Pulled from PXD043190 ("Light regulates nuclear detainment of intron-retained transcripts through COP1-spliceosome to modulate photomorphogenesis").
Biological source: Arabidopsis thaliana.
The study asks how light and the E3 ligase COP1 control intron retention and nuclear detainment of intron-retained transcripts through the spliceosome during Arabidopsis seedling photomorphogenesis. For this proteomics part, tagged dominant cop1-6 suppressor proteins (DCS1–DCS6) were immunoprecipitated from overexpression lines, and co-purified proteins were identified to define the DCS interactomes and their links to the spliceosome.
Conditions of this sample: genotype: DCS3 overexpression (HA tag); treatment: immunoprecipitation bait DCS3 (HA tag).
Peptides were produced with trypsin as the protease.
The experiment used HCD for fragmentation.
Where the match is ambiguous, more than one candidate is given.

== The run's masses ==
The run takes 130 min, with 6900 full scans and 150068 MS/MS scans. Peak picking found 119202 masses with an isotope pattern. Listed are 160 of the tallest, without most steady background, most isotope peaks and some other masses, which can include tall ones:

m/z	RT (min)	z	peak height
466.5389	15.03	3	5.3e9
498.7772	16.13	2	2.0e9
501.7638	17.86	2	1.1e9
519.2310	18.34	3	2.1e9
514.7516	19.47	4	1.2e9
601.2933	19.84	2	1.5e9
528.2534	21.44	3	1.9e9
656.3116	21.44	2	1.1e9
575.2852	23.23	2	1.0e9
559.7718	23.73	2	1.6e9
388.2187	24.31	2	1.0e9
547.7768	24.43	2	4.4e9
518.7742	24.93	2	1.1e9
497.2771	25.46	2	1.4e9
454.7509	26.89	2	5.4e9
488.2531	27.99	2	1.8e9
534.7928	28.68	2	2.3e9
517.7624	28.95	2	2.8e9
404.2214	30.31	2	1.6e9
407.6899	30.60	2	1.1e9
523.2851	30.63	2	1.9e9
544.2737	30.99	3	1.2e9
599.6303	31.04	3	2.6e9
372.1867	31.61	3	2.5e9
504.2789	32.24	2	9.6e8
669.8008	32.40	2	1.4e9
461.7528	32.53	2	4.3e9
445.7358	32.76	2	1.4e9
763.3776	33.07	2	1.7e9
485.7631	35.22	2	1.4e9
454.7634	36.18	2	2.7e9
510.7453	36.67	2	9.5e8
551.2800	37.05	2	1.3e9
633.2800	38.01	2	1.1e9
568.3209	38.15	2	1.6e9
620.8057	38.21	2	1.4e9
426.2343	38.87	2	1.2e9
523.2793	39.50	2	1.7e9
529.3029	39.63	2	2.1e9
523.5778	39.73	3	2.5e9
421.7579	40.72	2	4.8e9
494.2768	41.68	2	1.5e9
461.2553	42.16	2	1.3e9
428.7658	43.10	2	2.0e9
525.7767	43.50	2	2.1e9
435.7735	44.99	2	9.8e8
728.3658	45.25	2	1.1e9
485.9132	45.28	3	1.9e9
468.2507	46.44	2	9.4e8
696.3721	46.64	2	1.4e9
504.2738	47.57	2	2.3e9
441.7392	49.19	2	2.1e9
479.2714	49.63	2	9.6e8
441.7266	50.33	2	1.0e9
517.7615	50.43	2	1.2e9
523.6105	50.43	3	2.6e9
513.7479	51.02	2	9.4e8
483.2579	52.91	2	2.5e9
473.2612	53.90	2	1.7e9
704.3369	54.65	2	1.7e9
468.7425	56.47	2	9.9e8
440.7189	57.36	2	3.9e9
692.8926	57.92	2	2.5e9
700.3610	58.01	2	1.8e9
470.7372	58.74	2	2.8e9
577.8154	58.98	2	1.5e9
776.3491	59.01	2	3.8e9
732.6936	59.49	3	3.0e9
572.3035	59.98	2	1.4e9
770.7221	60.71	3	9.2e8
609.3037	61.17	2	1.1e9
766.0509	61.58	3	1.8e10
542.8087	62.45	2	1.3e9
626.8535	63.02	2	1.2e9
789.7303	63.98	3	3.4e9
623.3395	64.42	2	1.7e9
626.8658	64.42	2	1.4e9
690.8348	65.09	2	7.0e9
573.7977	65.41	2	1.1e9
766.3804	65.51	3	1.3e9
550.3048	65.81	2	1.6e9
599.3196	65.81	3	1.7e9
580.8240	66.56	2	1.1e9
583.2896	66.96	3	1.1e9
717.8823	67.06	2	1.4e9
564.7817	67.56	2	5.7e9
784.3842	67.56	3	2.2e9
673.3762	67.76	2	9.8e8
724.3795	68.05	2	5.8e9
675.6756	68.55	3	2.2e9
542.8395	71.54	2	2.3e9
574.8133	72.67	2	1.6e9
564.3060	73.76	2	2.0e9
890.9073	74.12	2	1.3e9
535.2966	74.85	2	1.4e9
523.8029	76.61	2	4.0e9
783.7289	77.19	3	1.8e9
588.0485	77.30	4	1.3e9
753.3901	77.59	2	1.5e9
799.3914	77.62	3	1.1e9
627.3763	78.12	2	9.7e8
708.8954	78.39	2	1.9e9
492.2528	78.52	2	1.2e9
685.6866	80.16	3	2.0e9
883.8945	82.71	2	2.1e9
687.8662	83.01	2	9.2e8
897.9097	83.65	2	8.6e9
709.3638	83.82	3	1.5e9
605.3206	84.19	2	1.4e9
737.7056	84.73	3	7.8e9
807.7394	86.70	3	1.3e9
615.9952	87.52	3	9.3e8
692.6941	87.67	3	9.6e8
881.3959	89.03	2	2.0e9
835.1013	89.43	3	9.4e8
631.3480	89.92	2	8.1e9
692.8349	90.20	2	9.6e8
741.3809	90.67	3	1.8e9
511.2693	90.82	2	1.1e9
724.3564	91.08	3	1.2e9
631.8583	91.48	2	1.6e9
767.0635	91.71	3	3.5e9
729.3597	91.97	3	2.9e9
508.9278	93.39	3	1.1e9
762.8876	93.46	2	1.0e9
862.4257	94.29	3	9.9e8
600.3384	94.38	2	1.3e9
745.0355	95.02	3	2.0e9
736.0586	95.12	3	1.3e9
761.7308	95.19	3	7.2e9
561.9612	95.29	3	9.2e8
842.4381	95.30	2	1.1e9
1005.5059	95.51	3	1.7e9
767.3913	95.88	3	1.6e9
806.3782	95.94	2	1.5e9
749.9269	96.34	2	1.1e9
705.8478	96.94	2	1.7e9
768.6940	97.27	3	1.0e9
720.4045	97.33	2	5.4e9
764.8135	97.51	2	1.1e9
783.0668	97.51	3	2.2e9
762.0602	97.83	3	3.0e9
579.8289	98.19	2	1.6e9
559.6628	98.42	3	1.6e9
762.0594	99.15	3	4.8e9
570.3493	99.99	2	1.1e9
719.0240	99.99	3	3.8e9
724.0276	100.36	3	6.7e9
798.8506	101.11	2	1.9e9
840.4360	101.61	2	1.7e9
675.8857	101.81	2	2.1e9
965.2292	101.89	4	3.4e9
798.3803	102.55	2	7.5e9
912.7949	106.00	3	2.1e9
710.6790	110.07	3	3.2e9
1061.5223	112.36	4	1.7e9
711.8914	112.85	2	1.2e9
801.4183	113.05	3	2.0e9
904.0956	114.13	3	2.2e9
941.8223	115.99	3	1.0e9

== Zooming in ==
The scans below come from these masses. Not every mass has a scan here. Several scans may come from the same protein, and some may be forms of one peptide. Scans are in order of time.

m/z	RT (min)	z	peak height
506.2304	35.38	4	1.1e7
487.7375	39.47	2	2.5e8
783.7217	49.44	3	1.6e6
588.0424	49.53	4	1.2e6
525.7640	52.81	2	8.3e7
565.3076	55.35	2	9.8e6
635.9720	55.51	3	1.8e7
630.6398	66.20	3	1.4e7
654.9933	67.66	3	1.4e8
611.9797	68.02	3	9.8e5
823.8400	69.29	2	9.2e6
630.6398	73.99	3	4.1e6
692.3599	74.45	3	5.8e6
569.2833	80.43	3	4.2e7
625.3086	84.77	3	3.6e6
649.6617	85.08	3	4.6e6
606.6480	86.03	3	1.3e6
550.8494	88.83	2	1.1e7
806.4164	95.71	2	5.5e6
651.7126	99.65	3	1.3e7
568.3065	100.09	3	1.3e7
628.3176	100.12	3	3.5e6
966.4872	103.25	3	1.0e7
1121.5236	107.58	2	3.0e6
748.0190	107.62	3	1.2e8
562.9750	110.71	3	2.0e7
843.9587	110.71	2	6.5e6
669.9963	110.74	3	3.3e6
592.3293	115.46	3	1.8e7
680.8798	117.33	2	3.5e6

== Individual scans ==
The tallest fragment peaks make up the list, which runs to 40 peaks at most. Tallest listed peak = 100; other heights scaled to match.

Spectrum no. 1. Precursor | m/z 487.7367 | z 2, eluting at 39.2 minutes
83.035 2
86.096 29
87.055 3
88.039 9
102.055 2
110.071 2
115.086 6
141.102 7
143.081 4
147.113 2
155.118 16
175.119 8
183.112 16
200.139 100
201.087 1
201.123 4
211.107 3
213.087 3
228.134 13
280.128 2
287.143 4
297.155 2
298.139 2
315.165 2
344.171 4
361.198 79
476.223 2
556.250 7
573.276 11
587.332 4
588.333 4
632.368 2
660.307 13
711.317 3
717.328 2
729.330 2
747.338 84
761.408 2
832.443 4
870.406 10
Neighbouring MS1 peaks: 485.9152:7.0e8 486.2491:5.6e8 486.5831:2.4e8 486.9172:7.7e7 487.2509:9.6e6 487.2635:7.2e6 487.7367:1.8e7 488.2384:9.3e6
Putative IDs:
1. NISSPDWR: near certain, 99%
Peaks accounted for:
* 175.119 = y1+ +R
* 361.198 = y2+ +W
* 476.223 = y3+ +D
* 573.276 = y4+ +P
* 287.143 = y4++
* 660.307 = y5+ +S
* 747.338 = y6+ +S
* 228.134 = b2+ +NI
* 315.165 = b3+ +S
* 344.171 = y2-NH3+
* 556.250 = y4-NH3+
* 729.330 = y6-H2O+
* 211.107 = b2-NH3+
* 297.155 = b3-H2O+
* 298.139 = b3-NH3+
* 87.055 = a1+
* 200.139 = a2+
* 183.112 = IS-H2O internal
* 201.123 = IS internal
* 213.087 = PD internal
* 86.096 = imm L/I
* 88.039 = imm D

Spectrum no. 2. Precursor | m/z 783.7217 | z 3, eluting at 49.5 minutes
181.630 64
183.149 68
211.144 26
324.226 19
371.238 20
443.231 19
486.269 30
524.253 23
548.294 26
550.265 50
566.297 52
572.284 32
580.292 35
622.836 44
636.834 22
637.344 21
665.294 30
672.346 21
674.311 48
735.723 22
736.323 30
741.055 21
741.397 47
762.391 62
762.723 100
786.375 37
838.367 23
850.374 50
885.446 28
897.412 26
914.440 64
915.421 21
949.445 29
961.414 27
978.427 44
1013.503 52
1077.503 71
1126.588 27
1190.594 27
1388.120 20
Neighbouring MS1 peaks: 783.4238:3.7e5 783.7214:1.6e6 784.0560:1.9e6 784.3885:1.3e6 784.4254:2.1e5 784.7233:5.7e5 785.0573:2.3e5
Putative IDs:
1. LSSRDDM[+15.9949]KPIIVQNADDIM[+15.9949]R: very likely, 90%
Peaks accounted for:
* 550.265 = y4+
* 665.294 = y5+ +D
* 736.323 = y6+ +A
* 850.374 = y7+ +N
* 978.427 = y8+ +Q
* 1077.503 = y9+ +V
* 1190.594 = y10+ +I
* 674.311 = b6+
* 949.445 = b8+ +M[+15.9949]K
* 580.292 = b10++ +PI
* 636.834 = b11++ +I
* 371.238 = y3-CH4SO+
* 486.269 = y4-CH4SO+
* 786.375 = y7-CH4SO+
* 961.414 = y8-NH3+
* 1013.503 = y9-CH4SO+
* 1126.588 = y10-CH4SO+
* 885.446 = b8-CH4SO+
* 741.397 = b13-H2O++
* 762.391 = prec-CH4SO+++
* 324.226 = PII internal
* 762.723 = prec-CH4SO+++ 13C

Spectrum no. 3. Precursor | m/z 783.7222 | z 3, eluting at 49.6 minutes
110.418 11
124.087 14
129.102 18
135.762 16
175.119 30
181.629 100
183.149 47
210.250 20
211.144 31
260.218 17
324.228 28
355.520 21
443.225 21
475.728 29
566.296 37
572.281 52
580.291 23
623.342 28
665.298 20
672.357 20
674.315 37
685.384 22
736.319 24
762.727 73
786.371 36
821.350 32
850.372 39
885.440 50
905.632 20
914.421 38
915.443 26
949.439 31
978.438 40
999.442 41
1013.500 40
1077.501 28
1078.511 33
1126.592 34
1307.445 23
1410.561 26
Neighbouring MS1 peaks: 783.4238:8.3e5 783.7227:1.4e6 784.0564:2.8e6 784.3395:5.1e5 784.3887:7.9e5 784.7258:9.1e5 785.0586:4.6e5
Same precursor as scan 2 and at about the same time. Recurring here: that scan's b6+, b8+, b10++, y5+, y6+, y7+, y8+ and y9+.
Putative IDs:
1. LSSRDDM[+15.9949]KPIIVQNADDIM[+15.9949]R: near certain, 99%
Peaks accounted for:
* 175.119 = y1+ +R
* 665.298 = y5+
* 736.319 = y6+ +A
* 850.372 = y7+ +N
* 978.438 = y8+ +Q
* 1077.501 = y9+ +V
* 674.315 = b6+
* 821.350 = b7+ +M[+15.9949]
* 949.439 = b8+ +K
* 580.291 = b10++ +PI
* 786.371 = y7-CH4SO+
* 1013.500 = y9-CH4SO+
* 1126.592 = y10-CH4SO+
* 885.440 = b8-CH4SO+
* 324.228 = PII internal
* 1078.511 = y9+ 13C

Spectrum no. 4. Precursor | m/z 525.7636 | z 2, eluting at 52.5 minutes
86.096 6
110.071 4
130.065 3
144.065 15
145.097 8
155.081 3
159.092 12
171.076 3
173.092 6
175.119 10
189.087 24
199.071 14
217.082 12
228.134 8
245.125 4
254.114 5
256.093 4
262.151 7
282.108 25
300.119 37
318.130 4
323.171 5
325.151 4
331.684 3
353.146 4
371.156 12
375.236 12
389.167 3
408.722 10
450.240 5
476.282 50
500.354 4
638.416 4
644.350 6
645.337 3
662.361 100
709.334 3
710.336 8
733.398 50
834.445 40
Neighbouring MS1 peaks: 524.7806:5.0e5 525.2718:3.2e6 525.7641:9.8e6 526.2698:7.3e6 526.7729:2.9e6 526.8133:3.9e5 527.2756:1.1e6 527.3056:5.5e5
Putative IDs:
1. DTTAWTLSR: near certain, 99%
Peaks accounted for:
* 175.119 = y1+ +R
* 262.151 = y2+ +S
* 375.236 = y3+ +L
* 476.282 = y4+ +T
* 662.361 = y5+ +W
* 331.684 = y5++
* 733.398 = y6+ +A
* 834.445 = y7+ +T
* 217.082 = b2+ +DT
* 318.130 = b3+ +T
* 389.167 = b4+ +A
* 245.125 = y2-NH3+
* 644.350 = y5-H2O+
* 645.337 = y5-NH3+
* 323.171 = y5-NH3++
* 408.722 = y7-H2O++
* 199.071 = b2-H2O+
* 300.119 = b3-H2O+
* 371.156 = b4-H2O+
* 189.087 = a2+
* 145.097 = TA-CO internal
* 155.081 = TA-H2O internal
* 173.092 = TA internal
* 86.096 = imm L/I
* 159.092 = imm W

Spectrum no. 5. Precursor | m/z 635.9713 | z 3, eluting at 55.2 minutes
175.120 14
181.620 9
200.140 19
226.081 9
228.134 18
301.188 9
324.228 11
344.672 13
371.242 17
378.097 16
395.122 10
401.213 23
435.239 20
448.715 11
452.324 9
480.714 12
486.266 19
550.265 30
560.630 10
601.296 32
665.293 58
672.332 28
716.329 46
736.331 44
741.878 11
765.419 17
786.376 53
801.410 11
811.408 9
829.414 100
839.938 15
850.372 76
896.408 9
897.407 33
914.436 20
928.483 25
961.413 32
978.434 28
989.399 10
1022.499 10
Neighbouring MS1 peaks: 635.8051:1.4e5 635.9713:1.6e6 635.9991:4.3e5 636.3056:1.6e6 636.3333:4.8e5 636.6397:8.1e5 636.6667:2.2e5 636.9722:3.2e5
Relative to scan 2, this peptide measures about 443.25 Da lighter. Recurring here: scan 2's y4+, y5+, y6+, y7+ and y8+.
Putative IDs:
1. DDM[+15.9949]KPIIVQNADDIM[+15.9949]R: near certain, 99%
Peaks accounted for:
* 175.120 = y1+ +R
* 435.239 = y3+ +IM[+15.9949]
* 550.265 = y4+ +D
* 665.293 = y5+ +D
* 736.331 = y6+ +A
* 850.372 = y7+ +N
* 978.434 = y8+ +Q
* 378.097 = b3+ +DDM[+15.9949]
* 716.329 = b6+ +KPI
* 829.414 = b7+ +I
* 928.483 = b8+ +V
* 371.242 = y3-CH4SO+
* 486.266 = y4-CH4SO+
* 601.296 = y5-CH4SO+
* 672.332 = y6-CH4SO+
* 786.376 = y7-CH4SO+
* 914.436 = y8-CH4SO+
* 961.413 = y8-NH3+
* 480.714 = y8-H2O++
* 765.419 = b7-CH4SO+
* 811.408 = b7-H2O+
* 200.140 = VQ-CO internal
* 228.134 = VQ internal
* 324.228 = PII internal
* 452.324 = KPII internal

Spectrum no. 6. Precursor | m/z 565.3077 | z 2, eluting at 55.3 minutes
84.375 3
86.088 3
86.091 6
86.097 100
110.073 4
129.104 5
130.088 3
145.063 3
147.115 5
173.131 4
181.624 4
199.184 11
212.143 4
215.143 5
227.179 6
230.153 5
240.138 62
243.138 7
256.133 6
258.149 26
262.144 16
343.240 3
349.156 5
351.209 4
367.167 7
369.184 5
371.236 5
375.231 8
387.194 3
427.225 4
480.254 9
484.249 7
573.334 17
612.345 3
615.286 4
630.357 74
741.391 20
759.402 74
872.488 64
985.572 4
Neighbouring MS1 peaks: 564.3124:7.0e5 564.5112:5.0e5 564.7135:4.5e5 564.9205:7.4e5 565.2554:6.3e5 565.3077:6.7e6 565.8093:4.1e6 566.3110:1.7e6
Putative IDs:
1. GSILEGPTIDK: near certain, 99%
Peaks accounted for:
* 147.115 = y1+ +K
* 262.144 = y2+ +D
* 375.231 = y3+ +I
* 573.334 = y5+ +PT
* 630.357 = y6+ +G
* 759.402 = y7+ +E
* 872.488 = y8+ +L
* 985.572 = y9+ +I
* 145.063 = b2+ +GS
* 258.149 = b3+ +I
* 371.236 = b4+ +L
* 129.104 = y1-H2O+
* 130.088 = y1-NH3+
* 612.345 = y6-H2O+
* 741.391 = y7-H2O+
* 240.138 = b3-H2O+
* 230.153 = a3+
* 343.240 = a4+
* 199.184 = IL-CO internal
* 215.143 = TI internal
* 227.179 = IL internal
* 243.138 = LE internal
* 256.133 = GPT internal
* 427.225 = PTID internal
* 86.097 = imm L/I

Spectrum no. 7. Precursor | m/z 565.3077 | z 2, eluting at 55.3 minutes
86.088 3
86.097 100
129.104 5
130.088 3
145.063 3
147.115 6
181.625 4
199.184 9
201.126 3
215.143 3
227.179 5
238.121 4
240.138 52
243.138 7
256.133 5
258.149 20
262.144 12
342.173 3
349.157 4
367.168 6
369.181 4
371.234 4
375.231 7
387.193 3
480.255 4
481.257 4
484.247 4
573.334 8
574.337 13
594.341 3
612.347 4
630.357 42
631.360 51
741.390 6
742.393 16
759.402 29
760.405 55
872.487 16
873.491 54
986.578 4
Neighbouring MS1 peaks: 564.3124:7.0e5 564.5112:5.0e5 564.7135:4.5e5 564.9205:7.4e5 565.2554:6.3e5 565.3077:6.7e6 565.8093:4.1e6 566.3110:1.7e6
Same precursor as scan 6 and at about the same time. The peaks in common include that scan's b4+, y1+, y2+, y3+, y5+, y6+, y7+ and y8+.
Putative IDs:
1. GSILEGPTIDK: near certain, 99%
Peaks accounted for:
* 147.115 = y1+ +K
* 262.144 = y2+ +D
* 375.231 = y3+ +I
* 573.334 = y5+ +PT
* 630.357 = y6+ +G
* 759.402 = y7+ +E
* 872.487 = y8+ +L
* 145.063 = b2+ +GS
* 258.149 = b3+ +I
* 371.234 = b4+ +L
* 129.104 = y1-H2O+
* 130.088 = y1-NH3+
* 612.347 = y6-H2O+
* 741.390 = y7-H2O+
* 240.138 = b3-H2O+
* 199.184 = IL-CO internal
* 201.126 = SI internal
* 215.143 = TI internal
* 227.179 = IL internal
* 238.121 = GPT-H2O internal
* 243.138 = LE internal
* 256.133 = GPT internal
* 86.097 = imm L/I

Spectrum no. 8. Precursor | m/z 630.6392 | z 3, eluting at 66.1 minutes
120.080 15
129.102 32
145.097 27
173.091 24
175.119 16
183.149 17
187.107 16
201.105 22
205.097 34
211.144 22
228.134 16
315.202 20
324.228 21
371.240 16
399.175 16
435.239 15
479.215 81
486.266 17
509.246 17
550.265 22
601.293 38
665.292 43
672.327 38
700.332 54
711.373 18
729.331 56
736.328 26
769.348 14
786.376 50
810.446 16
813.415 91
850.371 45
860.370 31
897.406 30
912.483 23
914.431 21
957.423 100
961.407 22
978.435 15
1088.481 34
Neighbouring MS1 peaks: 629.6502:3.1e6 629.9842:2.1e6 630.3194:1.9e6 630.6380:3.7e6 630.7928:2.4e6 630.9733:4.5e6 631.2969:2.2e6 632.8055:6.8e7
Compared with scan 5, this peptide measures about 16.00 Da lighter. The peaks in common include scan 5's y1+, y3+, y4+, y5+, y6+, y7+ and y8+. Shifted by that mass: scan 5's b6+ to 700.332, b7+ to 813.415, b8+ to 912.483.
Putative IDs:
1. DDMKPIIVQNADDIM[+15.9949]R: near certain, 99%
Peaks accounted for:
* 175.119 = y1+ +R
* 435.239 = y3+ +IM[+15.9949]
* 550.265 = y4+ +D
* 665.292 = y5+ +D
* 736.328 = y6+ +A
* 850.371 = y7+ +N
* 978.435 = y8+ +Q
* 700.332 = b6+
* 813.415 = b7+ +I
* 912.483 = b8+ +V
* 371.240 = y3-CH4SO+
* 486.266 = y4-CH4SO+
* 601.293 = y5-CH4SO+
* 672.327 = y6-CH4SO+
* 786.376 = y7-CH4SO+
* 914.431 = y8-CH4SO+
* 961.407 = y8-NH3+
* 324.228 = PII internal

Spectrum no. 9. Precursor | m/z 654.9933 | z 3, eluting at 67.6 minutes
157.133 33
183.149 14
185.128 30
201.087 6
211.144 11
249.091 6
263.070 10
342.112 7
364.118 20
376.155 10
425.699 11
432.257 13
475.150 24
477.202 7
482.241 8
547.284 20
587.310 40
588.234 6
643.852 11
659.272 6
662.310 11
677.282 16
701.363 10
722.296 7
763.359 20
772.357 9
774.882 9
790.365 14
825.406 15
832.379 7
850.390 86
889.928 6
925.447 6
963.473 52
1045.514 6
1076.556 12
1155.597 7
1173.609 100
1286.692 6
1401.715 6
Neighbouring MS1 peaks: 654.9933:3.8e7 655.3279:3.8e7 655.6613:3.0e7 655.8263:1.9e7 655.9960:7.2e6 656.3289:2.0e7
Putative IDs:
1. LAETM[+15.9949]DLPIISTDDREK: near certain, 99%
Peaks accounted for:
* 432.257 = y3+ +REK
* 547.284 = y4+ +D
* 662.310 = y5+ +D
* 763.359 = y6+ +T
* 850.390 = y7+ +S
* 425.699 = y7++
* 963.473 = y8+ +I
* 482.241 = y8++
* 1076.556 = y9+ +I
* 1173.609 = y10+ +P
* 587.310 = y10++
* 1286.692 = y11+ +L
* 643.852 = y11++
* 1401.715 = y12+ +D
* 701.363 = y12++
* 774.882 = y13++ +M[+15.9949]
* 825.406 = y14++ +T
* 889.928 = y15++ +E
* 925.447 = y16++ +A
* 185.128 = b2+ +LA
* 677.282 = b6+
* 790.365 = b7+ +L
* 832.379 = y7-H2O+
* 1155.597 = y10-H2O+
* 659.272 = b6-H2O+
* 772.357 = b7-H2O+
* 157.133 = a2+
* 183.149 = LP-CO internal
* 201.087 = AE internal
* 211.144 = LP internal
* 249.091 = TM[+15.9949] internal
* 263.070 = M[+15.9949]D internal
* 364.118 = TM[+15.9949]D internal
* 376.155 = M[+15.9949]DL internal
* 477.202 = TM[+15.9949]DL internal

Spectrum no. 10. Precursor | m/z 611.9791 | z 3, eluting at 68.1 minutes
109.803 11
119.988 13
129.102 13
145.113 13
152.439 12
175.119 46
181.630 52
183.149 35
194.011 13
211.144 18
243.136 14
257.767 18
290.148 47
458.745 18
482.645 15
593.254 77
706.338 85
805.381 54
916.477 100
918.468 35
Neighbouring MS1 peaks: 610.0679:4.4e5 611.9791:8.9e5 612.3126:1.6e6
Putative IDs:
1. KLAETM[+15.9949]DLPIISTDDR: very likely, 90%
Peaks accounted for:
* 175.119 = y1+ +R
* 290.148 = y2+ +D
* 593.254 = y5+ +STD
* 706.338 = y6+ +I
* 916.477 = y8+ +PI
* 458.745 = y8++
* 805.381 = b7+
* 918.468 = b8+ +L
* 183.149 = LP-CO internal
* 211.144 = LP internal

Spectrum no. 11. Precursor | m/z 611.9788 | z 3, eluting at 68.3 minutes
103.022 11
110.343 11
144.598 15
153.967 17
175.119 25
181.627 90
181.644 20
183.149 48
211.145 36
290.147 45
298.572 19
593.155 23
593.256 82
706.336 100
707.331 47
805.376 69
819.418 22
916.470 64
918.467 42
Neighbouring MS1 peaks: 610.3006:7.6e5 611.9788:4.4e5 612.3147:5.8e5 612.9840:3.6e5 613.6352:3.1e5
Same precursor as scan 10 and at about the same time. The peaks in common include scan 10's b7+, b8+, y1+, y2+, y5+, y6+ and y8+.
Putative IDs:
1. KLAETM[+15.9949]DLPIISTDDR: very likely, 90%
Peaks accounted for:
* 175.119 = y1+ +R
* 290.147 = y2+ +D
* 593.256 = y5+ +STD
* 706.336 = y6+ +I
* 819.418 = y7+ +I
* 916.470 = y8+ +P
* 805.376 = b7+
* 918.467 = b8+ +L
* 183.149 = LP-CO internal
* 211.145 = LP internal

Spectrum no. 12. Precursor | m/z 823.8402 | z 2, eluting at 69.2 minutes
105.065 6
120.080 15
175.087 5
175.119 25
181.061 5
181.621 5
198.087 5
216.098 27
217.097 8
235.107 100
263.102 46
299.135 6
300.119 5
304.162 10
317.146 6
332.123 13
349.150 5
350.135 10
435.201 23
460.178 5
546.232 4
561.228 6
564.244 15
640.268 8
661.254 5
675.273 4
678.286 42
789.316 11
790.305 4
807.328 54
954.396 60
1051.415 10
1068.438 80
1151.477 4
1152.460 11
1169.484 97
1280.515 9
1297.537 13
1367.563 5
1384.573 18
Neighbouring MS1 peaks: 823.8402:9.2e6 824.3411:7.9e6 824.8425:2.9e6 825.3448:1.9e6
Putative IDs:
1. DFSQTNFENEMER: near certain, 99%
Peaks accounted for:
* 175.119 = y1+ +R
* 304.162 = y2+ +E
* 435.201 = y3+ +M
* 564.244 = y4+ +E
* 678.286 = y5+ +N
* 807.328 = y6+ +E
* 954.396 = y7+ +F
* 1068.438 = y8+ +N
* 1169.484 = y9+ +T
* 1297.537 = y10+ +Q
* 1384.573 = y11+ +S
* 263.102 = b2+ +DF
* 350.135 = b3+ +S
* 546.232 = y4-H2O+
* 661.254 = y5-NH3+
* 789.316 = y6-H2O+
* 790.305 = y6-NH3+
* 1051.415 = y8-NH3+
* 1151.477 = y9-H2O+
* 1152.460 = y9-NH3+
* 1280.515 = y10-NH3+
* 640.268 = y10-H2O++
* 1367.563 = y11-NH3+
* 332.123 = b3-H2O+
* 460.178 = b4-H2O+
* 561.228 = b5-H2O+
* 675.273 = b6-H2O+
* 235.107 = a2+
* 198.087 = SQ-H2O internal
* 216.098 = SQ internal
* 299.135 = SQT-H2O internal
* 317.146 = SQT internal
* 120.080 = imm F

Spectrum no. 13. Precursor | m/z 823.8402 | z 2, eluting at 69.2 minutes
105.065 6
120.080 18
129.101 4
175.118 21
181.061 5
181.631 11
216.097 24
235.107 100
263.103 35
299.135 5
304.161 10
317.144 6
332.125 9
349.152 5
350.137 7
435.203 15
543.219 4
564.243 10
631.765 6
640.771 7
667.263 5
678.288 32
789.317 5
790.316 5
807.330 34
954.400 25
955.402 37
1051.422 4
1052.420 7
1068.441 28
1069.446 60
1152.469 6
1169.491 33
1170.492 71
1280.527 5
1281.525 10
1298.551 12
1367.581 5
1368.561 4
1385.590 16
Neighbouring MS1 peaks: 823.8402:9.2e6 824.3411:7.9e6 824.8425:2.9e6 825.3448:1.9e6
Same precursor as scan 12 and at about the same time. The peaks in common include that scan's y2+, y3+, y4+, y5+, y6+, y7+, y8+ and y9+.
Putative IDs:
1. DFSQTNFENEMER: near certain, 99%
Peaks accounted for:
* 175.118 = y1+ +R
* 304.161 = y2+ +E
* 435.203 = y3+ +M
* 564.243 = y4+ +E
* 678.288 = y5+ +N
* 807.330 = y6+ +E
* 954.400 = y7+ +F
* 1068.441 = y8+ +N
* 1169.491 = y9+ +T
* 263.103 = b2+ +DF
* 350.137 = b3+ +S
* 789.317 = y6-H2O+
* 1051.422 = y8-NH3+
* 1152.469 = y9-NH3+
* 1280.527 = y10-NH3+
* 332.125 = b3-H2O+
* 235.107 = a2+
* 216.097 = SQ internal
* 299.135 = SQT-H2O internal
* 317.144 = SQT internal
* 120.080 = imm F
* 790.316 = y6-H2O+ 13C

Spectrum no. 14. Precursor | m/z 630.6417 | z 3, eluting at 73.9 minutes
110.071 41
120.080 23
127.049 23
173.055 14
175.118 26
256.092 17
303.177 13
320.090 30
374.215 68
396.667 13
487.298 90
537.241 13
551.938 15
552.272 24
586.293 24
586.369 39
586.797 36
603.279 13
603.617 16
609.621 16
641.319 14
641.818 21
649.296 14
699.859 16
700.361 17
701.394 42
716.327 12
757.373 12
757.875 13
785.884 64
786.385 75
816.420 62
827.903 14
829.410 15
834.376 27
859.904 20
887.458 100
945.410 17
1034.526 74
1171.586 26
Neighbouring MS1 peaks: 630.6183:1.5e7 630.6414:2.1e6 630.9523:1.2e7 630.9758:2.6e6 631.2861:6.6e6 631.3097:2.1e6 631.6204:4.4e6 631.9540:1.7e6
Compared with scan 5, the neutral mass is about 15.99 Da lighter. Recurring here: scan 5's b6+, b7+ and y1+. Shifted by that mass: scan 5's y5+ to 649.296, y7+ to 834.376.
Putative IDs:
1. DDM[+15.9949]KPIIVQNADDIMR: very likely, 90%
Peaks accounted for:
* 175.118 = y1+ +R
* 649.296 = y5+
* 834.376 = y7+ +NA
* 716.327 = b6+
* 829.410 = b7+ +I
* 945.410 = y8-NH3+

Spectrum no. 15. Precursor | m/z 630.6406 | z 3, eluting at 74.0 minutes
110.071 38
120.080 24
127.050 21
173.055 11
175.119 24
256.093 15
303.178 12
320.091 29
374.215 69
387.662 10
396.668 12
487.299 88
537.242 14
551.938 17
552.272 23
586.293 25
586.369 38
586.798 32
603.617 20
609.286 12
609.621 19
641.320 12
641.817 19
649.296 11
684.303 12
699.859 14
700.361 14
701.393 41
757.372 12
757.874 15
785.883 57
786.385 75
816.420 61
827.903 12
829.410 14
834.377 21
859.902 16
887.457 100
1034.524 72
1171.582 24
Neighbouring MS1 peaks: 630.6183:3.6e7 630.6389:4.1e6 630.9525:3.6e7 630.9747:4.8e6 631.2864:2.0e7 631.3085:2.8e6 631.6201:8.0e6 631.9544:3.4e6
The same precursor as scan 14 and at about the same time. Recurring here: scan 14's b7+, y1+, y5+ and y7+.
Putative IDs:
1. DDM[+15.9949]KPIIVQNADDIMR: very likely, 90%
Peaks accounted for:
* 175.119 = y1+ +R
* 649.296 = y5+
* 834.377 = y7+ +NA
* 829.410 = b7+

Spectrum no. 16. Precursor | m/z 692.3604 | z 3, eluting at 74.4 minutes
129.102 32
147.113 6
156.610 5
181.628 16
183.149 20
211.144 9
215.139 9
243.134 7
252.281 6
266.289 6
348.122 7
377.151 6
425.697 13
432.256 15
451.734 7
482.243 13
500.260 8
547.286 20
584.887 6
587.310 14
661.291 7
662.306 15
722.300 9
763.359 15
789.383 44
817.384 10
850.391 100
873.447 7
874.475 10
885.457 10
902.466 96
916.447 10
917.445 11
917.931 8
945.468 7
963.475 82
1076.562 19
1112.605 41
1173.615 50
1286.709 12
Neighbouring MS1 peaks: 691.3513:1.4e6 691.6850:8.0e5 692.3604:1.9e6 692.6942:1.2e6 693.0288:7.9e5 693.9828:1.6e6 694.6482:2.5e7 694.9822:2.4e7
Compared with scan 9, this peptide measures about 112.10 Da heavier. Shared peaks include that scan's y7+, y7++, y8+, y8++, y9+, y10+, y10++ and y11+. Moved by the same mass: that scan's b6+ to 789.383 (b7+ here), b7+ to 902.466 (b8+ here).
Putative IDs:
1. KLAETMDLPIISTDDREK: near certain, 99%
Peaks accounted for:
* 147.113 = y1+ +K
* 432.256 = y3+ +RE
* 547.286 = y4+ +D
* 662.306 = y5+ +D
* 763.359 = y6+ +T
* 850.391 = y7+ +S
* 425.697 = y7++
* 963.475 = y8+ +I
* 482.243 = y8++
* 1076.562 = y9+ +I
* 1173.615 = y10+ +P
* 587.310 = y10++
* 1286.709 = y11+ +L
* 917.445 = y16++
* 789.383 = b7+
* 902.466 = b8+ +L
* 451.734 = b8++
* 500.260 = b9++ +P
* 1112.605 = b10+ +I
* 129.102 = y1-H2O+
* 945.468 = y8-H2O+
* 874.475 = a8+
* 183.149 = LP-CO internal
* 211.144 = LP internal
* 348.122 = TMD internal

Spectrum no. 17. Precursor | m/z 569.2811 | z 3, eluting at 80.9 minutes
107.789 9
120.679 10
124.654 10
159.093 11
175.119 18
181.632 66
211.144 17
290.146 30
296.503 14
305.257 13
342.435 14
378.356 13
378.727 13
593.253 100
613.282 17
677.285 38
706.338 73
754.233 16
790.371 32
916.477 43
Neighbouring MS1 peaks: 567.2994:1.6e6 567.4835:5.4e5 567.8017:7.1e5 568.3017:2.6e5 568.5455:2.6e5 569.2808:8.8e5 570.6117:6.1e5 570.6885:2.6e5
Compared with scan 11, the neutral mass is about 128.09 Da lighter. The peaks in common include that scan's y1+, y2+, y5+, y6+ and y8+. Shifted by that mass: scan 11's b7+ to 677.285 (b6+ here), b8+ to 790.371 (b7+ here).
Putative IDs:
1. LAETM[+15.9949]DLPIISTDDR: very likely, 90%
Peaks accounted for:
* 175.119 = y1+ +R
* 290.146 = y2+ +D
* 593.253 = y5+ +STD
* 706.338 = y6+ +I
* 916.477 = y8+ +PI
* 677.285 = b6+
* 790.371 = b7+ +L
* 613.282 = b6-CH4SO+
* 211.144 = LP internal

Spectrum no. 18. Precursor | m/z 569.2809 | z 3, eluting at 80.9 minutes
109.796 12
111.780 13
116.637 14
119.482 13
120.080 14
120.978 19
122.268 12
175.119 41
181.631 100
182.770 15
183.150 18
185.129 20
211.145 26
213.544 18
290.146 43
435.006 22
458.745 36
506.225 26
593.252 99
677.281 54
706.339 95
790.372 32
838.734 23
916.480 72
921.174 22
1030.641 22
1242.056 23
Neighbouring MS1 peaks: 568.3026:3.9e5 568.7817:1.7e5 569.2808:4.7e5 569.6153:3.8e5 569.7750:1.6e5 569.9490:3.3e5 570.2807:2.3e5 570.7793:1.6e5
The same precursor as scan 17 and at about the same time. The peaks in common include scan 17's b6+, b7+, y1+, y2+, y5+, y6+ and y8+.
Putative IDs:
1. LAETM[+15.9949]DLPIISTDDR: near certain, 99%
Peaks accounted for:
* 175.119 = y1+ +R
* 290.146 = y2+ +D
* 506.225 = y4+ +TD
* 593.252 = y5+ +S
* 706.339 = y6+ +I
* 916.480 = y8+ +PI
* 458.745 = y8++
* 185.129 = b2+ +LA
* 677.281 = b6+
* 790.372 = b7+ +L
* 183.150 = LP-CO internal
* 211.145 = LP internal

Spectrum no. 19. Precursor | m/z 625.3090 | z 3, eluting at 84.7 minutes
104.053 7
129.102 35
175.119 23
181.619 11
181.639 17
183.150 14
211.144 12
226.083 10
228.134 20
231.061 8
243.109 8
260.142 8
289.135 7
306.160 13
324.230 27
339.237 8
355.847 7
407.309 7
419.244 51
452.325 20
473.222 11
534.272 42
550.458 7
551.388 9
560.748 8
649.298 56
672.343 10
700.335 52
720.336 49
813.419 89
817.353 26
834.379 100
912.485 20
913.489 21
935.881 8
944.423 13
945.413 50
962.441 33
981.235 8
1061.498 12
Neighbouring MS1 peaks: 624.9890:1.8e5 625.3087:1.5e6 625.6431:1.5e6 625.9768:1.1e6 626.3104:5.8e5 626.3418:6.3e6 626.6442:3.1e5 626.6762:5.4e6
Against scan 8, this peptide measures about 15.99 Da lighter. The peaks in common include that scan's b6+, b7+, b8+ and y1+. Shifted by that mass: scan 8's y3+ to 419.244, y4+ to 534.272, y5+ to 649.298, y6+ to 720.336, y7+ to 834.379.
Putative IDs:
1. DDMKPIIVQNADDIMR: near certain, 99%
Peaks accounted for:
* 175.119 = y1+ +R
* 306.160 = y2+ +M
* 419.244 = y3+ +I
* 534.272 = y4+ +D
* 649.298 = y5+ +D
* 720.336 = y6+ +A
* 834.379 = y7+ +N
* 962.441 = y8+ +Q
* 1061.498 = y9+ +V
* 231.061 = b2+ +DD
* 700.335 = b6+
* 813.419 = b7+ +I
* 912.485 = b8+ +V
* 289.135 = y2-NH3+
* 817.353 = y7-NH3+
* 944.423 = y8-H2O+
* 945.413 = y8-NH3+
* 672.343 = a6+
* 183.150 = PI-CO internal
* 211.144 = PI internal
* 228.134 = VQ internal
* 243.109 = QN internal
* 260.142 = MK internal
* 324.230 = PII internal
* 339.237 = KPI internal
* 452.325 = KPII internal
* 104.053 = imm M
* 913.489 = b8+ 13C

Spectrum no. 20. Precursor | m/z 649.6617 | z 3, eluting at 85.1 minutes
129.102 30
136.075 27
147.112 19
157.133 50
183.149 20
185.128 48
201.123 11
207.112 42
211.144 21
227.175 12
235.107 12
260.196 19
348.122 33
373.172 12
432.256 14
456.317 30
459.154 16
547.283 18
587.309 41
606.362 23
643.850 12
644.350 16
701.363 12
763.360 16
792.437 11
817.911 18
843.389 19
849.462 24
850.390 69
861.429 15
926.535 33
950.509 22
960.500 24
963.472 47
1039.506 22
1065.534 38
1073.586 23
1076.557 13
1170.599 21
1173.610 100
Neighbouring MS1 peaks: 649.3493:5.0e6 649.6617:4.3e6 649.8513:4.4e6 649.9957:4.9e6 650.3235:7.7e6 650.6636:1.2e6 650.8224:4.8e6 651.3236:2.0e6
Compared with scan 9, the neutral mass is about 15.99 Da lighter. The peaks in common include that scan's y6+, y7+, y8+, y9+, y10+, y10++, y11++ and y12++.
Putative IDs:
1. LAETMDLPIISTDDREK: near certain, 99%
Peaks accounted for:
* 147.112 = y1+ +K
* 432.256 = y3+ +RE
* 547.283 = y4+ +D
* 763.360 = y6+ +TD
* 850.390 = y7+ +S
* 963.472 = y8+ +I
* 1076.557 = y9+ +I
* 1173.610 = y10+ +P
* 587.309 = y10++
* 643.850 = y11++ +L
* 701.363 = y12++ +D
* 185.128 = b2+ +LA
* 129.102 = y1-H2O+
* 157.133 = a2+
* 183.149 = LP-CO internal
* 201.123 = IS internal
* 211.144 = LP internal
* 227.175 = II internal
* 348.122 = TMD internal
* 644.350 = y11++ 13C

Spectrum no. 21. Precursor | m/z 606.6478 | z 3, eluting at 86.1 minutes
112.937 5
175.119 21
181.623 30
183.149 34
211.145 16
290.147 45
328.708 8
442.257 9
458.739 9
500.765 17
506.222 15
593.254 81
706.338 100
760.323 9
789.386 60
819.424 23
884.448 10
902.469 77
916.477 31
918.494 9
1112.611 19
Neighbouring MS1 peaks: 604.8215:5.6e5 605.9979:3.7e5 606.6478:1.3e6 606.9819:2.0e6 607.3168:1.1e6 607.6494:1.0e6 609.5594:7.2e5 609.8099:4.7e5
Against scan 11, this peptide measures about 15.99 Da lighter. Shared peaks include scan 11's y1+, y2+, y5+, y6+, y7+ and y8+. Moved by the same mass: that scan's b7+ to 789.386, b8+ to 902.469.
Putative IDs:
1. KLAETMDLPIISTDDR: near certain, 99%
Peaks accounted for:
* 175.119 = y1+ +R
* 290.147 = y2+ +D
* 506.222 = y4+ +TD
* 593.254 = y5+ +S
* 706.338 = y6+ +I
* 819.424 = y7+ +I
* 916.477 = y8+ +P
* 458.739 = y8++
* 789.386 = b7+
* 902.469 = b8+ +L
* 1112.611 = b10+ +PI
* 183.149 = LP-CO internal
* 211.145 = LP internal

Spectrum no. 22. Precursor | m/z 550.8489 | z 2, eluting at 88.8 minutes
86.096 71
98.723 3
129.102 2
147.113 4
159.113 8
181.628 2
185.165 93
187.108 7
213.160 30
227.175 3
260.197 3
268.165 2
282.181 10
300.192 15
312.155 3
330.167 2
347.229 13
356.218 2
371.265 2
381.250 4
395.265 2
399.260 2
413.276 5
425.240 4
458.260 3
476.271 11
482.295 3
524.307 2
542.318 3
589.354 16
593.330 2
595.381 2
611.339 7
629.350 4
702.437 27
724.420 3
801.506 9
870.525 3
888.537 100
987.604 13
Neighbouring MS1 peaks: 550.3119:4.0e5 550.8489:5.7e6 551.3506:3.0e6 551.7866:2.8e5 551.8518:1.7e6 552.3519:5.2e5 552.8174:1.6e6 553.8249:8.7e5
Putative IDs:
1. IVSVLLESIK: near certain, 99%
Peaks accounted for:
* 147.113 = y1+ +K
* 260.197 = y2+ +I
* 347.229 = y3+ +S
* 476.271 = y4+ +E
* 589.354 = y5+ +L
* 702.437 = y6+ +L
* 801.506 = y7+ +V
* 888.537 = y8+ +S
* 987.604 = y9+ +V
* 213.160 = b2+ +IV
* 300.192 = b3+ +S
* 399.260 = b4+ +V
* 129.102 = y1-H2O+
* 458.260 = y4-H2O+
* 870.525 = y8-H2O+
* 282.181 = b3-H2O+
* 381.250 = b4-H2O+
* 185.165 = a2+
* 371.265 = a4+
* 159.113 = VS-CO internal
* 187.108 = VS internal
* 227.175 = LL internal
* 312.155 = LES-H2O internal
* 330.167 = LES internal
* 356.218 = LLE internal
* 413.276 = SVLL internal
* 86.096 = imm L/I

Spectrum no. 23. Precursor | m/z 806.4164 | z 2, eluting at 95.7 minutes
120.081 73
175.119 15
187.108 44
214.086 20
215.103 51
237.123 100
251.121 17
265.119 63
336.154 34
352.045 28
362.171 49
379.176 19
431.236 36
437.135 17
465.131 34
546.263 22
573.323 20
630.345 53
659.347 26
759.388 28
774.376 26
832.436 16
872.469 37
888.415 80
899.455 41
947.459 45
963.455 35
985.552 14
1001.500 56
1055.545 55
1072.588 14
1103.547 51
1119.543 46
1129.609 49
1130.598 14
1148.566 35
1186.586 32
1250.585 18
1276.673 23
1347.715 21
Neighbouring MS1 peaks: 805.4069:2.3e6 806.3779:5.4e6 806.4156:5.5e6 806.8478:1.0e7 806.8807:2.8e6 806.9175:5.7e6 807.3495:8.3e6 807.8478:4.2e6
Against scan 6, this peptide measures about 482.22 Da heavier. The peaks in common include scan 6's y5+, y6+, y7+, y8+ and y9+.
Putative IDs:
1. TYAFGSILEGPTIDK: near certain, 99%
Peaks accounted for:
* 573.323 = y5+
* 630.345 = y6+ +G
* 759.388 = y7+ +E
* 872.469 = y8+ +L
* 985.552 = y9+ +I
* 1072.588 = y10+ +S
* 1129.609 = y11+ +G
* 1276.673 = y12+ +F
* 1347.715 = y13+ +A
* 265.119 = b2+ +TY
* 336.154 = b3+ +A
* 237.123 = a2+
* 120.081 = imm F

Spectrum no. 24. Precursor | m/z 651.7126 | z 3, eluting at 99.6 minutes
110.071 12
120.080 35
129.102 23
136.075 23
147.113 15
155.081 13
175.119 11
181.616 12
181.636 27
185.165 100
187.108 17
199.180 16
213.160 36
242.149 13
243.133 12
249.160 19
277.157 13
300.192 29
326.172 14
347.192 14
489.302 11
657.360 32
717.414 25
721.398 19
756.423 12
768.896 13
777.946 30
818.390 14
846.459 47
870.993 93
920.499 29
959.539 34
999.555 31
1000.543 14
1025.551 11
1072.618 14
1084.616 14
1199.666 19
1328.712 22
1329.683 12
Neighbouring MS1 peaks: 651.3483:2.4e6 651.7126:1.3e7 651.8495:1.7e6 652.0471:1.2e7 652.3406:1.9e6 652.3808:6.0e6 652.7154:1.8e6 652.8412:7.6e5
Compared with scan 22, this peptide measures about 852.43 Da heavier. Shared peaks include scan 22's b2+, b3+ and y1+. Shifted by that mass: scan 22's y3+ to 1199.666 (y11+ here), y4+ to 1328.712 (y12+ here).
Putative IDs:
1. IVSVLLESIKDVPNVAEK: near certain, 99%
Peaks accounted for:
* 147.113 = y1+ +K
* 347.192 = y3+ +AE
* 657.360 = y6+ +PNV
* 756.423 = y7+ +V
* 999.555 = y9+ +KD
* 1199.666 = y11+ +SI
* 1328.712 = y12+ +E
* 721.398 = y13++ +L
* 777.946 = y14++ +L
* 870.993 = y16++ +SV
* 213.160 = b2+ +IV
* 300.192 = b3+ +S
* 129.102 = y1-H2O+
* 185.165 = a2+
* 187.108 = VS internal
* 243.133 = LE internal

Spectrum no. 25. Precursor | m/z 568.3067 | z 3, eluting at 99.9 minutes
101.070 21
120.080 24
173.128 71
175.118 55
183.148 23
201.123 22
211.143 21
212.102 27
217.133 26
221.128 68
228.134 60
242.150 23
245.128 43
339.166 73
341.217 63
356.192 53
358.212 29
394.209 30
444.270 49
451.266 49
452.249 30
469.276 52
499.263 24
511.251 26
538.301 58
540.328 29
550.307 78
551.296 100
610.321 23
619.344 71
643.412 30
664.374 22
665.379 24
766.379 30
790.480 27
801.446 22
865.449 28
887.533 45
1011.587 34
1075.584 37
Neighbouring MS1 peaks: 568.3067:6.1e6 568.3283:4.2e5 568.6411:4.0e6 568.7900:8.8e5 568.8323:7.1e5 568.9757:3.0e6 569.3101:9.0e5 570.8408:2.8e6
Putative IDs:
1. TVGDGVVPLVM[+15.9949]PFVEK: very likely, 90%
Peaks accounted for:
* 619.344 = y5+
* 766.379 = y6+ +M[+15.9949]
* 865.449 = y7+ +V
* 1075.584 = y9+ +PL
* 538.301 = y9++
* 201.123 = b2+ +TV
* 801.446 = y7-CH4SO+
* 1011.587 = y9-CH4SO+
* 511.251 = b6-H2O+
* 610.321 = b7-H2O+
* 173.128 = a2+
* 120.080 = imm F

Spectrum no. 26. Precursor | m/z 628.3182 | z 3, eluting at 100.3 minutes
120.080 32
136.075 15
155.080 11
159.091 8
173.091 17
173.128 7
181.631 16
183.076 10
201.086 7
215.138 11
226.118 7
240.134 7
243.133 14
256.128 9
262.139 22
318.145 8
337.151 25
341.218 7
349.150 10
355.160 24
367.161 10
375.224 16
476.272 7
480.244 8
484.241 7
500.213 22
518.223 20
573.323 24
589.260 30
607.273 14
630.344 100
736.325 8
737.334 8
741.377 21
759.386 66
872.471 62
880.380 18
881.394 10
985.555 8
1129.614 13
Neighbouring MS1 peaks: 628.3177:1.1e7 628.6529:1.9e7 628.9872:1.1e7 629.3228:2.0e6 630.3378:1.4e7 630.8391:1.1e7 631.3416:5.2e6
Relative to scan 23, this peptide measures about 271.11 Da heavier. Shared peaks include that scan's y5+, y6+, y7+, y8+, y9+ and y11+. Moved by the same mass: scan 23's b3+ to 607.273 (b6+ here).
Putative IDs:
1. EAATYAFGSILEGPTIDK: near certain, 99%
Peaks accounted for:
* 262.139 = y2+ +DK
* 375.224 = y3+ +I
* 476.272 = y4+ +T
* 573.323 = y5+ +P
* 630.344 = y6+ +G
* 759.386 = y7+ +E
* 872.471 = y8+ +L
* 985.555 = y9+ +I
* 1129.614 = y11+ +GS
* 201.086 = b2+ +EA
* 607.273 = b6+
* 741.377 = y7-H2O+
* 183.076 = b2-H2O+
* 355.160 = b4-H2O+
* 518.223 = b5-H2O+
* 589.260 = b6-H2O+
* 736.325 = b7-H2O+
* 880.380 = b9-H2O+
* 173.091 = a2+
* 155.080 = GP internal
* 215.138 = TI internal
* 243.133 = LE internal
* 256.128 = GPT internal
* 120.080 = imm F
* 136.075 = imm Y

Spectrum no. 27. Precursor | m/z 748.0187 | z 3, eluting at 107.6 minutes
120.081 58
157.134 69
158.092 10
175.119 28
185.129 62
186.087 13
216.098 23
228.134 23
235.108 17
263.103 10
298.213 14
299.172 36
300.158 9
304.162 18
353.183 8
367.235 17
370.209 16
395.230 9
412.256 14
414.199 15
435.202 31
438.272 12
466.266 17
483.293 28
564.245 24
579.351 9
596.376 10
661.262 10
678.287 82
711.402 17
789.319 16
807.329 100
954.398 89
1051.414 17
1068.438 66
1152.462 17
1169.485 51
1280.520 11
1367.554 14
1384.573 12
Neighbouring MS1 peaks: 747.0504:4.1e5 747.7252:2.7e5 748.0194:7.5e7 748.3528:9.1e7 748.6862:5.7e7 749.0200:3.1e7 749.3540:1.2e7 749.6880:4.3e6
Relative to scan 12, the neutral mass is about 595.37 Da heavier. Shared peaks include that scan's y3+, y4+, y5+, y6+, y7+, y8+, y9+ and y11+.
Putative IDs:
1. ALLNALDFSQTNFENEMER: near certain, 99%
Peaks accounted for:
* 175.119 = y1+ +R
* 304.162 = y2+ +E
* 435.202 = y3+ +M
* 564.245 = y4+ +E
* 678.287 = y5+ +N
* 807.329 = y6+ +E
* 954.398 = y7+ +F
* 1068.438 = y8+ +N
* 1169.485 = y9+ +T
* 1384.573 = y11+ +SQ
* 185.129 = b2+ +AL
* 298.213 = b3+ +L
* 412.256 = b4+ +N
* 483.293 = b5+ +A
* 596.376 = b6+ +L
* 711.402 = b7+ +D
* 158.092 = y1-NH3+
* 661.262 = y5-NH3+
* 789.319 = y6-H2O+
* 1051.414 = y8-NH3+
* 1152.462 = y9-NH3+
* 1280.520 = y10-NH3+
* 1367.554 = y11-NH3+
* 395.230 = b4-NH3+
* 466.266 = b5-NH3+
* 579.351 = b6-NH3+
* 157.134 = a2+
* 186.087 = NA internal
* 216.098 = SQ internal
* 228.134 = LN internal
* 235.108 = FS internal
* 263.103 = DF internal
* 299.172 = LNA internal
* 300.158 = ALD internal
* 414.199 = NALD internal
* 120.081 = imm F

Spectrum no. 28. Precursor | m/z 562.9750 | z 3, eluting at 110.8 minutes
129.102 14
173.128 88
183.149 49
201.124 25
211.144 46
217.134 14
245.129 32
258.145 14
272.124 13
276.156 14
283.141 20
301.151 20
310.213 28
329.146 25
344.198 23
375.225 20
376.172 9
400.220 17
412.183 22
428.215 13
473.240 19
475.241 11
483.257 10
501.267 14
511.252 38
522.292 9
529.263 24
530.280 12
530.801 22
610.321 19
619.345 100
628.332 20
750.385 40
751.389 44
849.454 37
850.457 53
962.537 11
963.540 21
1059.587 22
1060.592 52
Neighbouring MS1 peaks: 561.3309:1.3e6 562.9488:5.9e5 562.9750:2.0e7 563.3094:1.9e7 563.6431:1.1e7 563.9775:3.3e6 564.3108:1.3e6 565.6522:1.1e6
Against scan 25, this peptide measures about 16.00 Da lighter. Shared peaks include that scan's b2+ and y5+. Moved by the same mass: that scan's y6+ to 750.385, y7+ to 849.454, y9+ to 1059.587.
Putative IDs:
1. TVGDGVVPLVMPFVEK: near certain, 99%
Peaks accounted for:
* 276.156 = y2+ +EK
* 375.225 = y3+ +V
* 522.292 = y4+ +F
* 619.345 = y5+ +P
* 750.385 = y6+ +M
* 849.454 = y7+ +V
* 962.537 = y8+ +L
* 1059.587 = y9+ +P
* 201.124 = b2+ +TV
* 258.145 = b3+ +G
* 529.263 = b6+ +DGV
* 628.332 = b7+ +V
* 129.102 = y1-H2O+
* 412.183 = b5-H2O+
* 511.252 = b6-H2O+
* 610.321 = b7-H2O+
* 173.128 = a2+
* 501.267 = a6+
* 183.149 = PL-CO internal
* 211.144 = PL internal
* 217.134 = PF-CO internal
* 245.129 = PF internal
* 272.124 = VGD internal
* 310.213 = VPL internal
* 329.146 = VGDG internal
* 344.198 = LVM internal
* 376.172 = MPF internal
* 473.240 = PFVE internal
* 475.241 = VMPF internal

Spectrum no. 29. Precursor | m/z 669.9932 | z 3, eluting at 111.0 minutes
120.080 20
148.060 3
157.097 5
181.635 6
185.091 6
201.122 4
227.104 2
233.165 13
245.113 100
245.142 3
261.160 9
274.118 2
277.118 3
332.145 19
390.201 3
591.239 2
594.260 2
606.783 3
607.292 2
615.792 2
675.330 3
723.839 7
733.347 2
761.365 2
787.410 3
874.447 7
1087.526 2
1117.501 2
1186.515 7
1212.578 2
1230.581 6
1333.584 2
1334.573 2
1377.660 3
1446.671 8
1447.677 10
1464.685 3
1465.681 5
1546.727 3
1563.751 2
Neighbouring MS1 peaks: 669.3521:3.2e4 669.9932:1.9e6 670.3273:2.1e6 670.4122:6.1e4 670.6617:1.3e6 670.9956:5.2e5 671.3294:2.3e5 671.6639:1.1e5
Putative IDs:
1. IFEFLHSPDSGFSVISPE: near certain, 99%
Peaks accounted for:
* 148.060 = y1+ +E
* 245.113 = y2+ +P
* 332.145 = y3+ +S
* 261.160 = b2+ +IF
* 390.201 = b3+ +E
* 787.410 = b6+ +FLH
* 874.447 = b7+ +S
* 1230.581 = b11+
* 615.792 = b11++
* 1377.660 = b12+ +F
* 1464.685 = b13+ +S
* 1563.751 = b14+ +V
* 227.104 = y2-H2O+
* 1212.578 = b11-H2O+
* 606.783 = b11-H2O++
* 1446.671 = b13-H2O+
* 723.839 = b13-H2O++
* 233.165 = a2+
* 157.097 = SP-CO internal
* 185.091 = SP internal
* 201.122 = IS internal
* 277.118 = FE internal
* 591.239 = PDSGFS internal
* 120.080 = imm F
* 1447.677 = b13-H2O+ 13C
* 1465.681 = b13+ 13C

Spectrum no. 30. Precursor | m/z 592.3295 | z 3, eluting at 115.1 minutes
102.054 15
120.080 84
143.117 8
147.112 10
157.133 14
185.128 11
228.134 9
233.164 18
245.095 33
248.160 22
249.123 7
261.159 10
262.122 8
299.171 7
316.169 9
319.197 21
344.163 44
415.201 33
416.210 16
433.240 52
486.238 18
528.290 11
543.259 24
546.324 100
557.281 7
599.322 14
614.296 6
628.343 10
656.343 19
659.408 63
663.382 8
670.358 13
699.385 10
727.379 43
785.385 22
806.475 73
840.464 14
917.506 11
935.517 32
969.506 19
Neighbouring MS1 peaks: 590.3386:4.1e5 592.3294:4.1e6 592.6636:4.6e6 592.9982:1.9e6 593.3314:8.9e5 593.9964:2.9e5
Putative IDs:
1. LAPM[+15.9949]VAAGLEFLLNATK: near certain, 99%
Peaks accounted for:
* 147.112 = y1+ +K
* 248.160 = y2+ +T
* 319.197 = y3+ +A
* 433.240 = y4+ +N
* 546.324 = y5+ +L
* 659.408 = y6+ +L
* 806.475 = y7+ +F
* 935.517 = y8+ +E
* 185.128 = b2+ +LA
* 528.290 = b5+ +PM[+15.9949]V
* 599.322 = b6+ +A
* 670.358 = b7+ +A
* 727.379 = b8+ +G
* 840.464 = b9+ +L
* 969.506 = b10+ +E
* 416.210 = y4-NH3+
* 917.506 = y8-H2O+
* 663.382 = b8-CH4SO+
* 157.133 = a2+
* 699.385 = a8+
* 228.134 = LN internal
* 233.164 = FL-CO internal
* 245.095 = PM[+15.9949] internal
* 261.159 = FL internal
* 299.171 = LNA internal
* 344.163 = PM[+15.9949]V internal
* 415.201 = APM[+15.9949]V internal
* 486.238 = PM[+15.9949]VAA internal
* 543.259 = PM[+15.9949]VAAG internal
* 102.054 = imm E
* 120.080 = imm F

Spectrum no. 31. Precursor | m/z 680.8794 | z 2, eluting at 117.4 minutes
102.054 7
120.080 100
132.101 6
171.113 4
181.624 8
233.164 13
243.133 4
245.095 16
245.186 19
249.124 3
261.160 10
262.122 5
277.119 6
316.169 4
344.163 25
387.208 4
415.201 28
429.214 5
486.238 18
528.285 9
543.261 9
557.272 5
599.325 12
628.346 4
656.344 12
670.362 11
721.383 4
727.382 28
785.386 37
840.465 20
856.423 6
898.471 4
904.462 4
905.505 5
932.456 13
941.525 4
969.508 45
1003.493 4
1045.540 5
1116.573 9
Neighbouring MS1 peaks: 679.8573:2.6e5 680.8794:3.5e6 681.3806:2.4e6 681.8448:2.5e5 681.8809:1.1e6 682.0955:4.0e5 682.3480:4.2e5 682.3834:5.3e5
Against scan 30, the neutral mass is about 414.22 Da lighter. Shared peaks include that scan's b5+, b6+, b7+, b8+, b9+ and b10+. Shifted by that mass: scan 30's y5+ to 132.101 (y1+ here), y6+ to 245.186 (y2+ here).
Putative IDs:
1. LAPM[+15.9949]VAAGLEFLL: near certain, 98%
Peaks accounted for:
* 132.101 = y1+ +L
* 245.186 = y2+ +L
* 429.214 = b4+
* 528.285 = b5+ +V
* 599.325 = b6+ +A
* 670.362 = b7+ +A
* 727.382 = b8+ +G
* 840.465 = b9+ +L
* 969.508 = b10+ +E
* 1116.573 = b11+ +F
* 905.505 = b10-CH4SO+
* 171.113 = VA internal
* 233.164 = FL-CO internal
* 243.133 = LE internal
* 245.095 = PM[+15.9949] internal
* 249.124 = EF-CO internal
* 261.160 = FL internal
* 277.119 = EF internal
* 344.163 = PM[+15.9949]V internal
* 415.201 = APM[+15.9949]V internal
* 486.238 = PM[+15.9949]VAA internal
* 543.261 = PM[+15.9949]VAAG internal
* 102.054 = imm E
* 120.080 = imm F

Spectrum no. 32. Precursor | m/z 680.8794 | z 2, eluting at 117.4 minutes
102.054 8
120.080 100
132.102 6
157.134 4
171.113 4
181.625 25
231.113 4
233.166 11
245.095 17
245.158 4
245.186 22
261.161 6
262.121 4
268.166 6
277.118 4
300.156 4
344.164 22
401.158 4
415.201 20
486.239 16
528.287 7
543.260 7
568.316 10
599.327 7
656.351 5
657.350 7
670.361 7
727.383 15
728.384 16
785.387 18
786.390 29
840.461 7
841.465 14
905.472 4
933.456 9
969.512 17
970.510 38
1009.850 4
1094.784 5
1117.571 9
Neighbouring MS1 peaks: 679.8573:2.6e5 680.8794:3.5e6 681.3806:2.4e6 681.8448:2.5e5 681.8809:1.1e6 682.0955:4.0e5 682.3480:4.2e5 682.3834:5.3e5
Same precursor as scan 31 and at about the same time. Shared peaks include that scan's b5+, b6+, b7+, b8+, b9+, b10+, y1+ and y2+.
Putative IDs:
1. LAPM[+15.9949]VAAGLEFLL: near certain, 98%
Peaks accounted for:
* 132.102 = y1+ +L
* 245.186 = y2+ +L
* 528.287 = b5+
* 599.327 = b6+ +A
* 670.361 = b7+ +A
* 727.383 = b8+ +G
* 840.461 = b9+ +L
* 969.512 = b10+ +E
* 157.134 = a2+
* 300.156 = GLE internal
* 344.164 = PM[+15.9949]V internal
* 415.201 = APM[+15.9949]V internal
* 486.239 = PM[+15.9949]VAA internal
* 543.260 = PM[+15.9949]VAAG internal
* 102.054 = imm E
* 120.080 = imm F

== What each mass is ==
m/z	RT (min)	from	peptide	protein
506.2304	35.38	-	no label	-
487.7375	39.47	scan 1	NISSPDWR	Importin N-terminal domain-containing protein (A0A654F5A9)
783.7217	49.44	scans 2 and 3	LSSRDDM[+15.9949]KPIIVQNADDIM[+15.9949]R	Importin N-terminal domain-containing protein (A0A654F5A9)
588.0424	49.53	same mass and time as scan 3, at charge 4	LSSRDDM[+15.9949]KPIIVQNADDIM[+15.9949]R	Importin N-terminal domain-containing protein (A0A654F5A9)
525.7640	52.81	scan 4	DTTAWTLSR	Importin N-terminal domain-containing protein (A0A654F5A9)
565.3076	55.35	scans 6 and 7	GSILEGPTIDK	Importin N-terminal domain-containing protein (A0A654F5A9)
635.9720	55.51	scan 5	DDM[+15.9949]KPIIVQNADDIM[+15.9949]R	Importin N-terminal domain-containing protein (A0A654F5A9)
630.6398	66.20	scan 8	DDMKPIIVQNADDIM[+15.9949]R	Importin N-terminal domain-containing protein (A0A654F5A9)
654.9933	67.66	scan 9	LAETM[+15.9949]DLPIISTDDREK	Importin N-terminal domain-containing protein (A0A654F5A9)
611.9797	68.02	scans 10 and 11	KLAETM[+15.9949]DLPIISTDDR	Importin N-terminal domain-containing protein (A0A654F5A9)
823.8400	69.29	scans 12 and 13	DFSQTNFENEMER	Importin N-terminal domain-containing protein (A0A654F5A9)
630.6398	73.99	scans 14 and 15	DDM[+15.9949]KPIIVQNADDIMR	Importin N-terminal domain-containing protein (A0A654F5A9)
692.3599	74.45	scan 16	KLAETMDLPIISTDDREK	Importin N-terminal domain-containing protein (A0A654F5A9)
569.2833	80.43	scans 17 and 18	LAETM[+15.9949]DLPIISTDDR	Importin N-terminal domain-containing protein (A0A654F5A9)
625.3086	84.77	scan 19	DDMKPIIVQNADDIMR	Importin N-terminal domain-containing protein (A0A654F5A9)
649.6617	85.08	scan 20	LAETMDLPIISTDDREK	Importin N-terminal domain-containing protein (A0A654F5A9)
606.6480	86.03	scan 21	KLAETMDLPIISTDDR	Importin N-terminal domain-containing protein (A0A654F5A9)
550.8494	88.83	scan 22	IVSVLLESIK	Importin N-terminal domain-containing protein (A0A654F5A9)
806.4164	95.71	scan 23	TYAFGSILEGPTIDK	Importin N-terminal domain-containing protein (A0A654F5A9)
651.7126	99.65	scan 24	IVSVLLESIKDVPNVAEK	Importin N-terminal domain-containing protein (A0A654F5A9)
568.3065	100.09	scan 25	TVGDGVVPLVM[+15.9949]PFVEK	Importin N-terminal domain-containing protein (A0A654F5A9)
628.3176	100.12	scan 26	EAATYAFGSILEGPTIDK	Importin N-terminal domain-containing protein (A0A654F5A9)
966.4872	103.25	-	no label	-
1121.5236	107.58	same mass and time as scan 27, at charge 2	ALLNALDFSQTNFENEMER	Importin N-terminal domain-containing protein (A0A654F5A9)
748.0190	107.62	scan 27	ALLNALDFSQTNFENEMER	Importin N-terminal domain-containing protein (A0A654F5A9)
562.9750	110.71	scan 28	TVGDGVVPLVMPFVEK	Importin N-terminal domain-containing protein (A0A654F5A9)
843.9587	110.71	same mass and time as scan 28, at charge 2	TVGDGVVPLVMPFVEK	Importin N-terminal domain-containing protein (A0A654F5A9)
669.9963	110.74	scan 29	IFEFLHSPDSGFSVISPE	Importin N-terminal domain-containing protein (A0A654F5A9)
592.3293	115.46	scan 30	LAPM[+15.9949]VAAGLEFLLNATK	Importin N-terminal domain-containing protein (A0A654F5A9)
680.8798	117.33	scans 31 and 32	LAPM[+15.9949]VAAGLEFLL	Importin N-terminal domain-containing protein (A0A654F5A9)

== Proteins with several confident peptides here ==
- Scans 1, 2, 3, 4, 5, 6, 7, 8, 9, 10, 11, 12, 13, 14, 15, 16, 17, 18, 19, 20, 21, 22, 23, 24, 25, 26, 27, 28, 29, 30, 31 and 32: 19 peptides of Importin N-terminal domain-containing protein (AN1_LOCUS12188, A0A654F5A9). These scans cover residues 201-219, 360-383, 386-420, 428-454, 459-476, 557-574 and 593-612 of its 872 residues.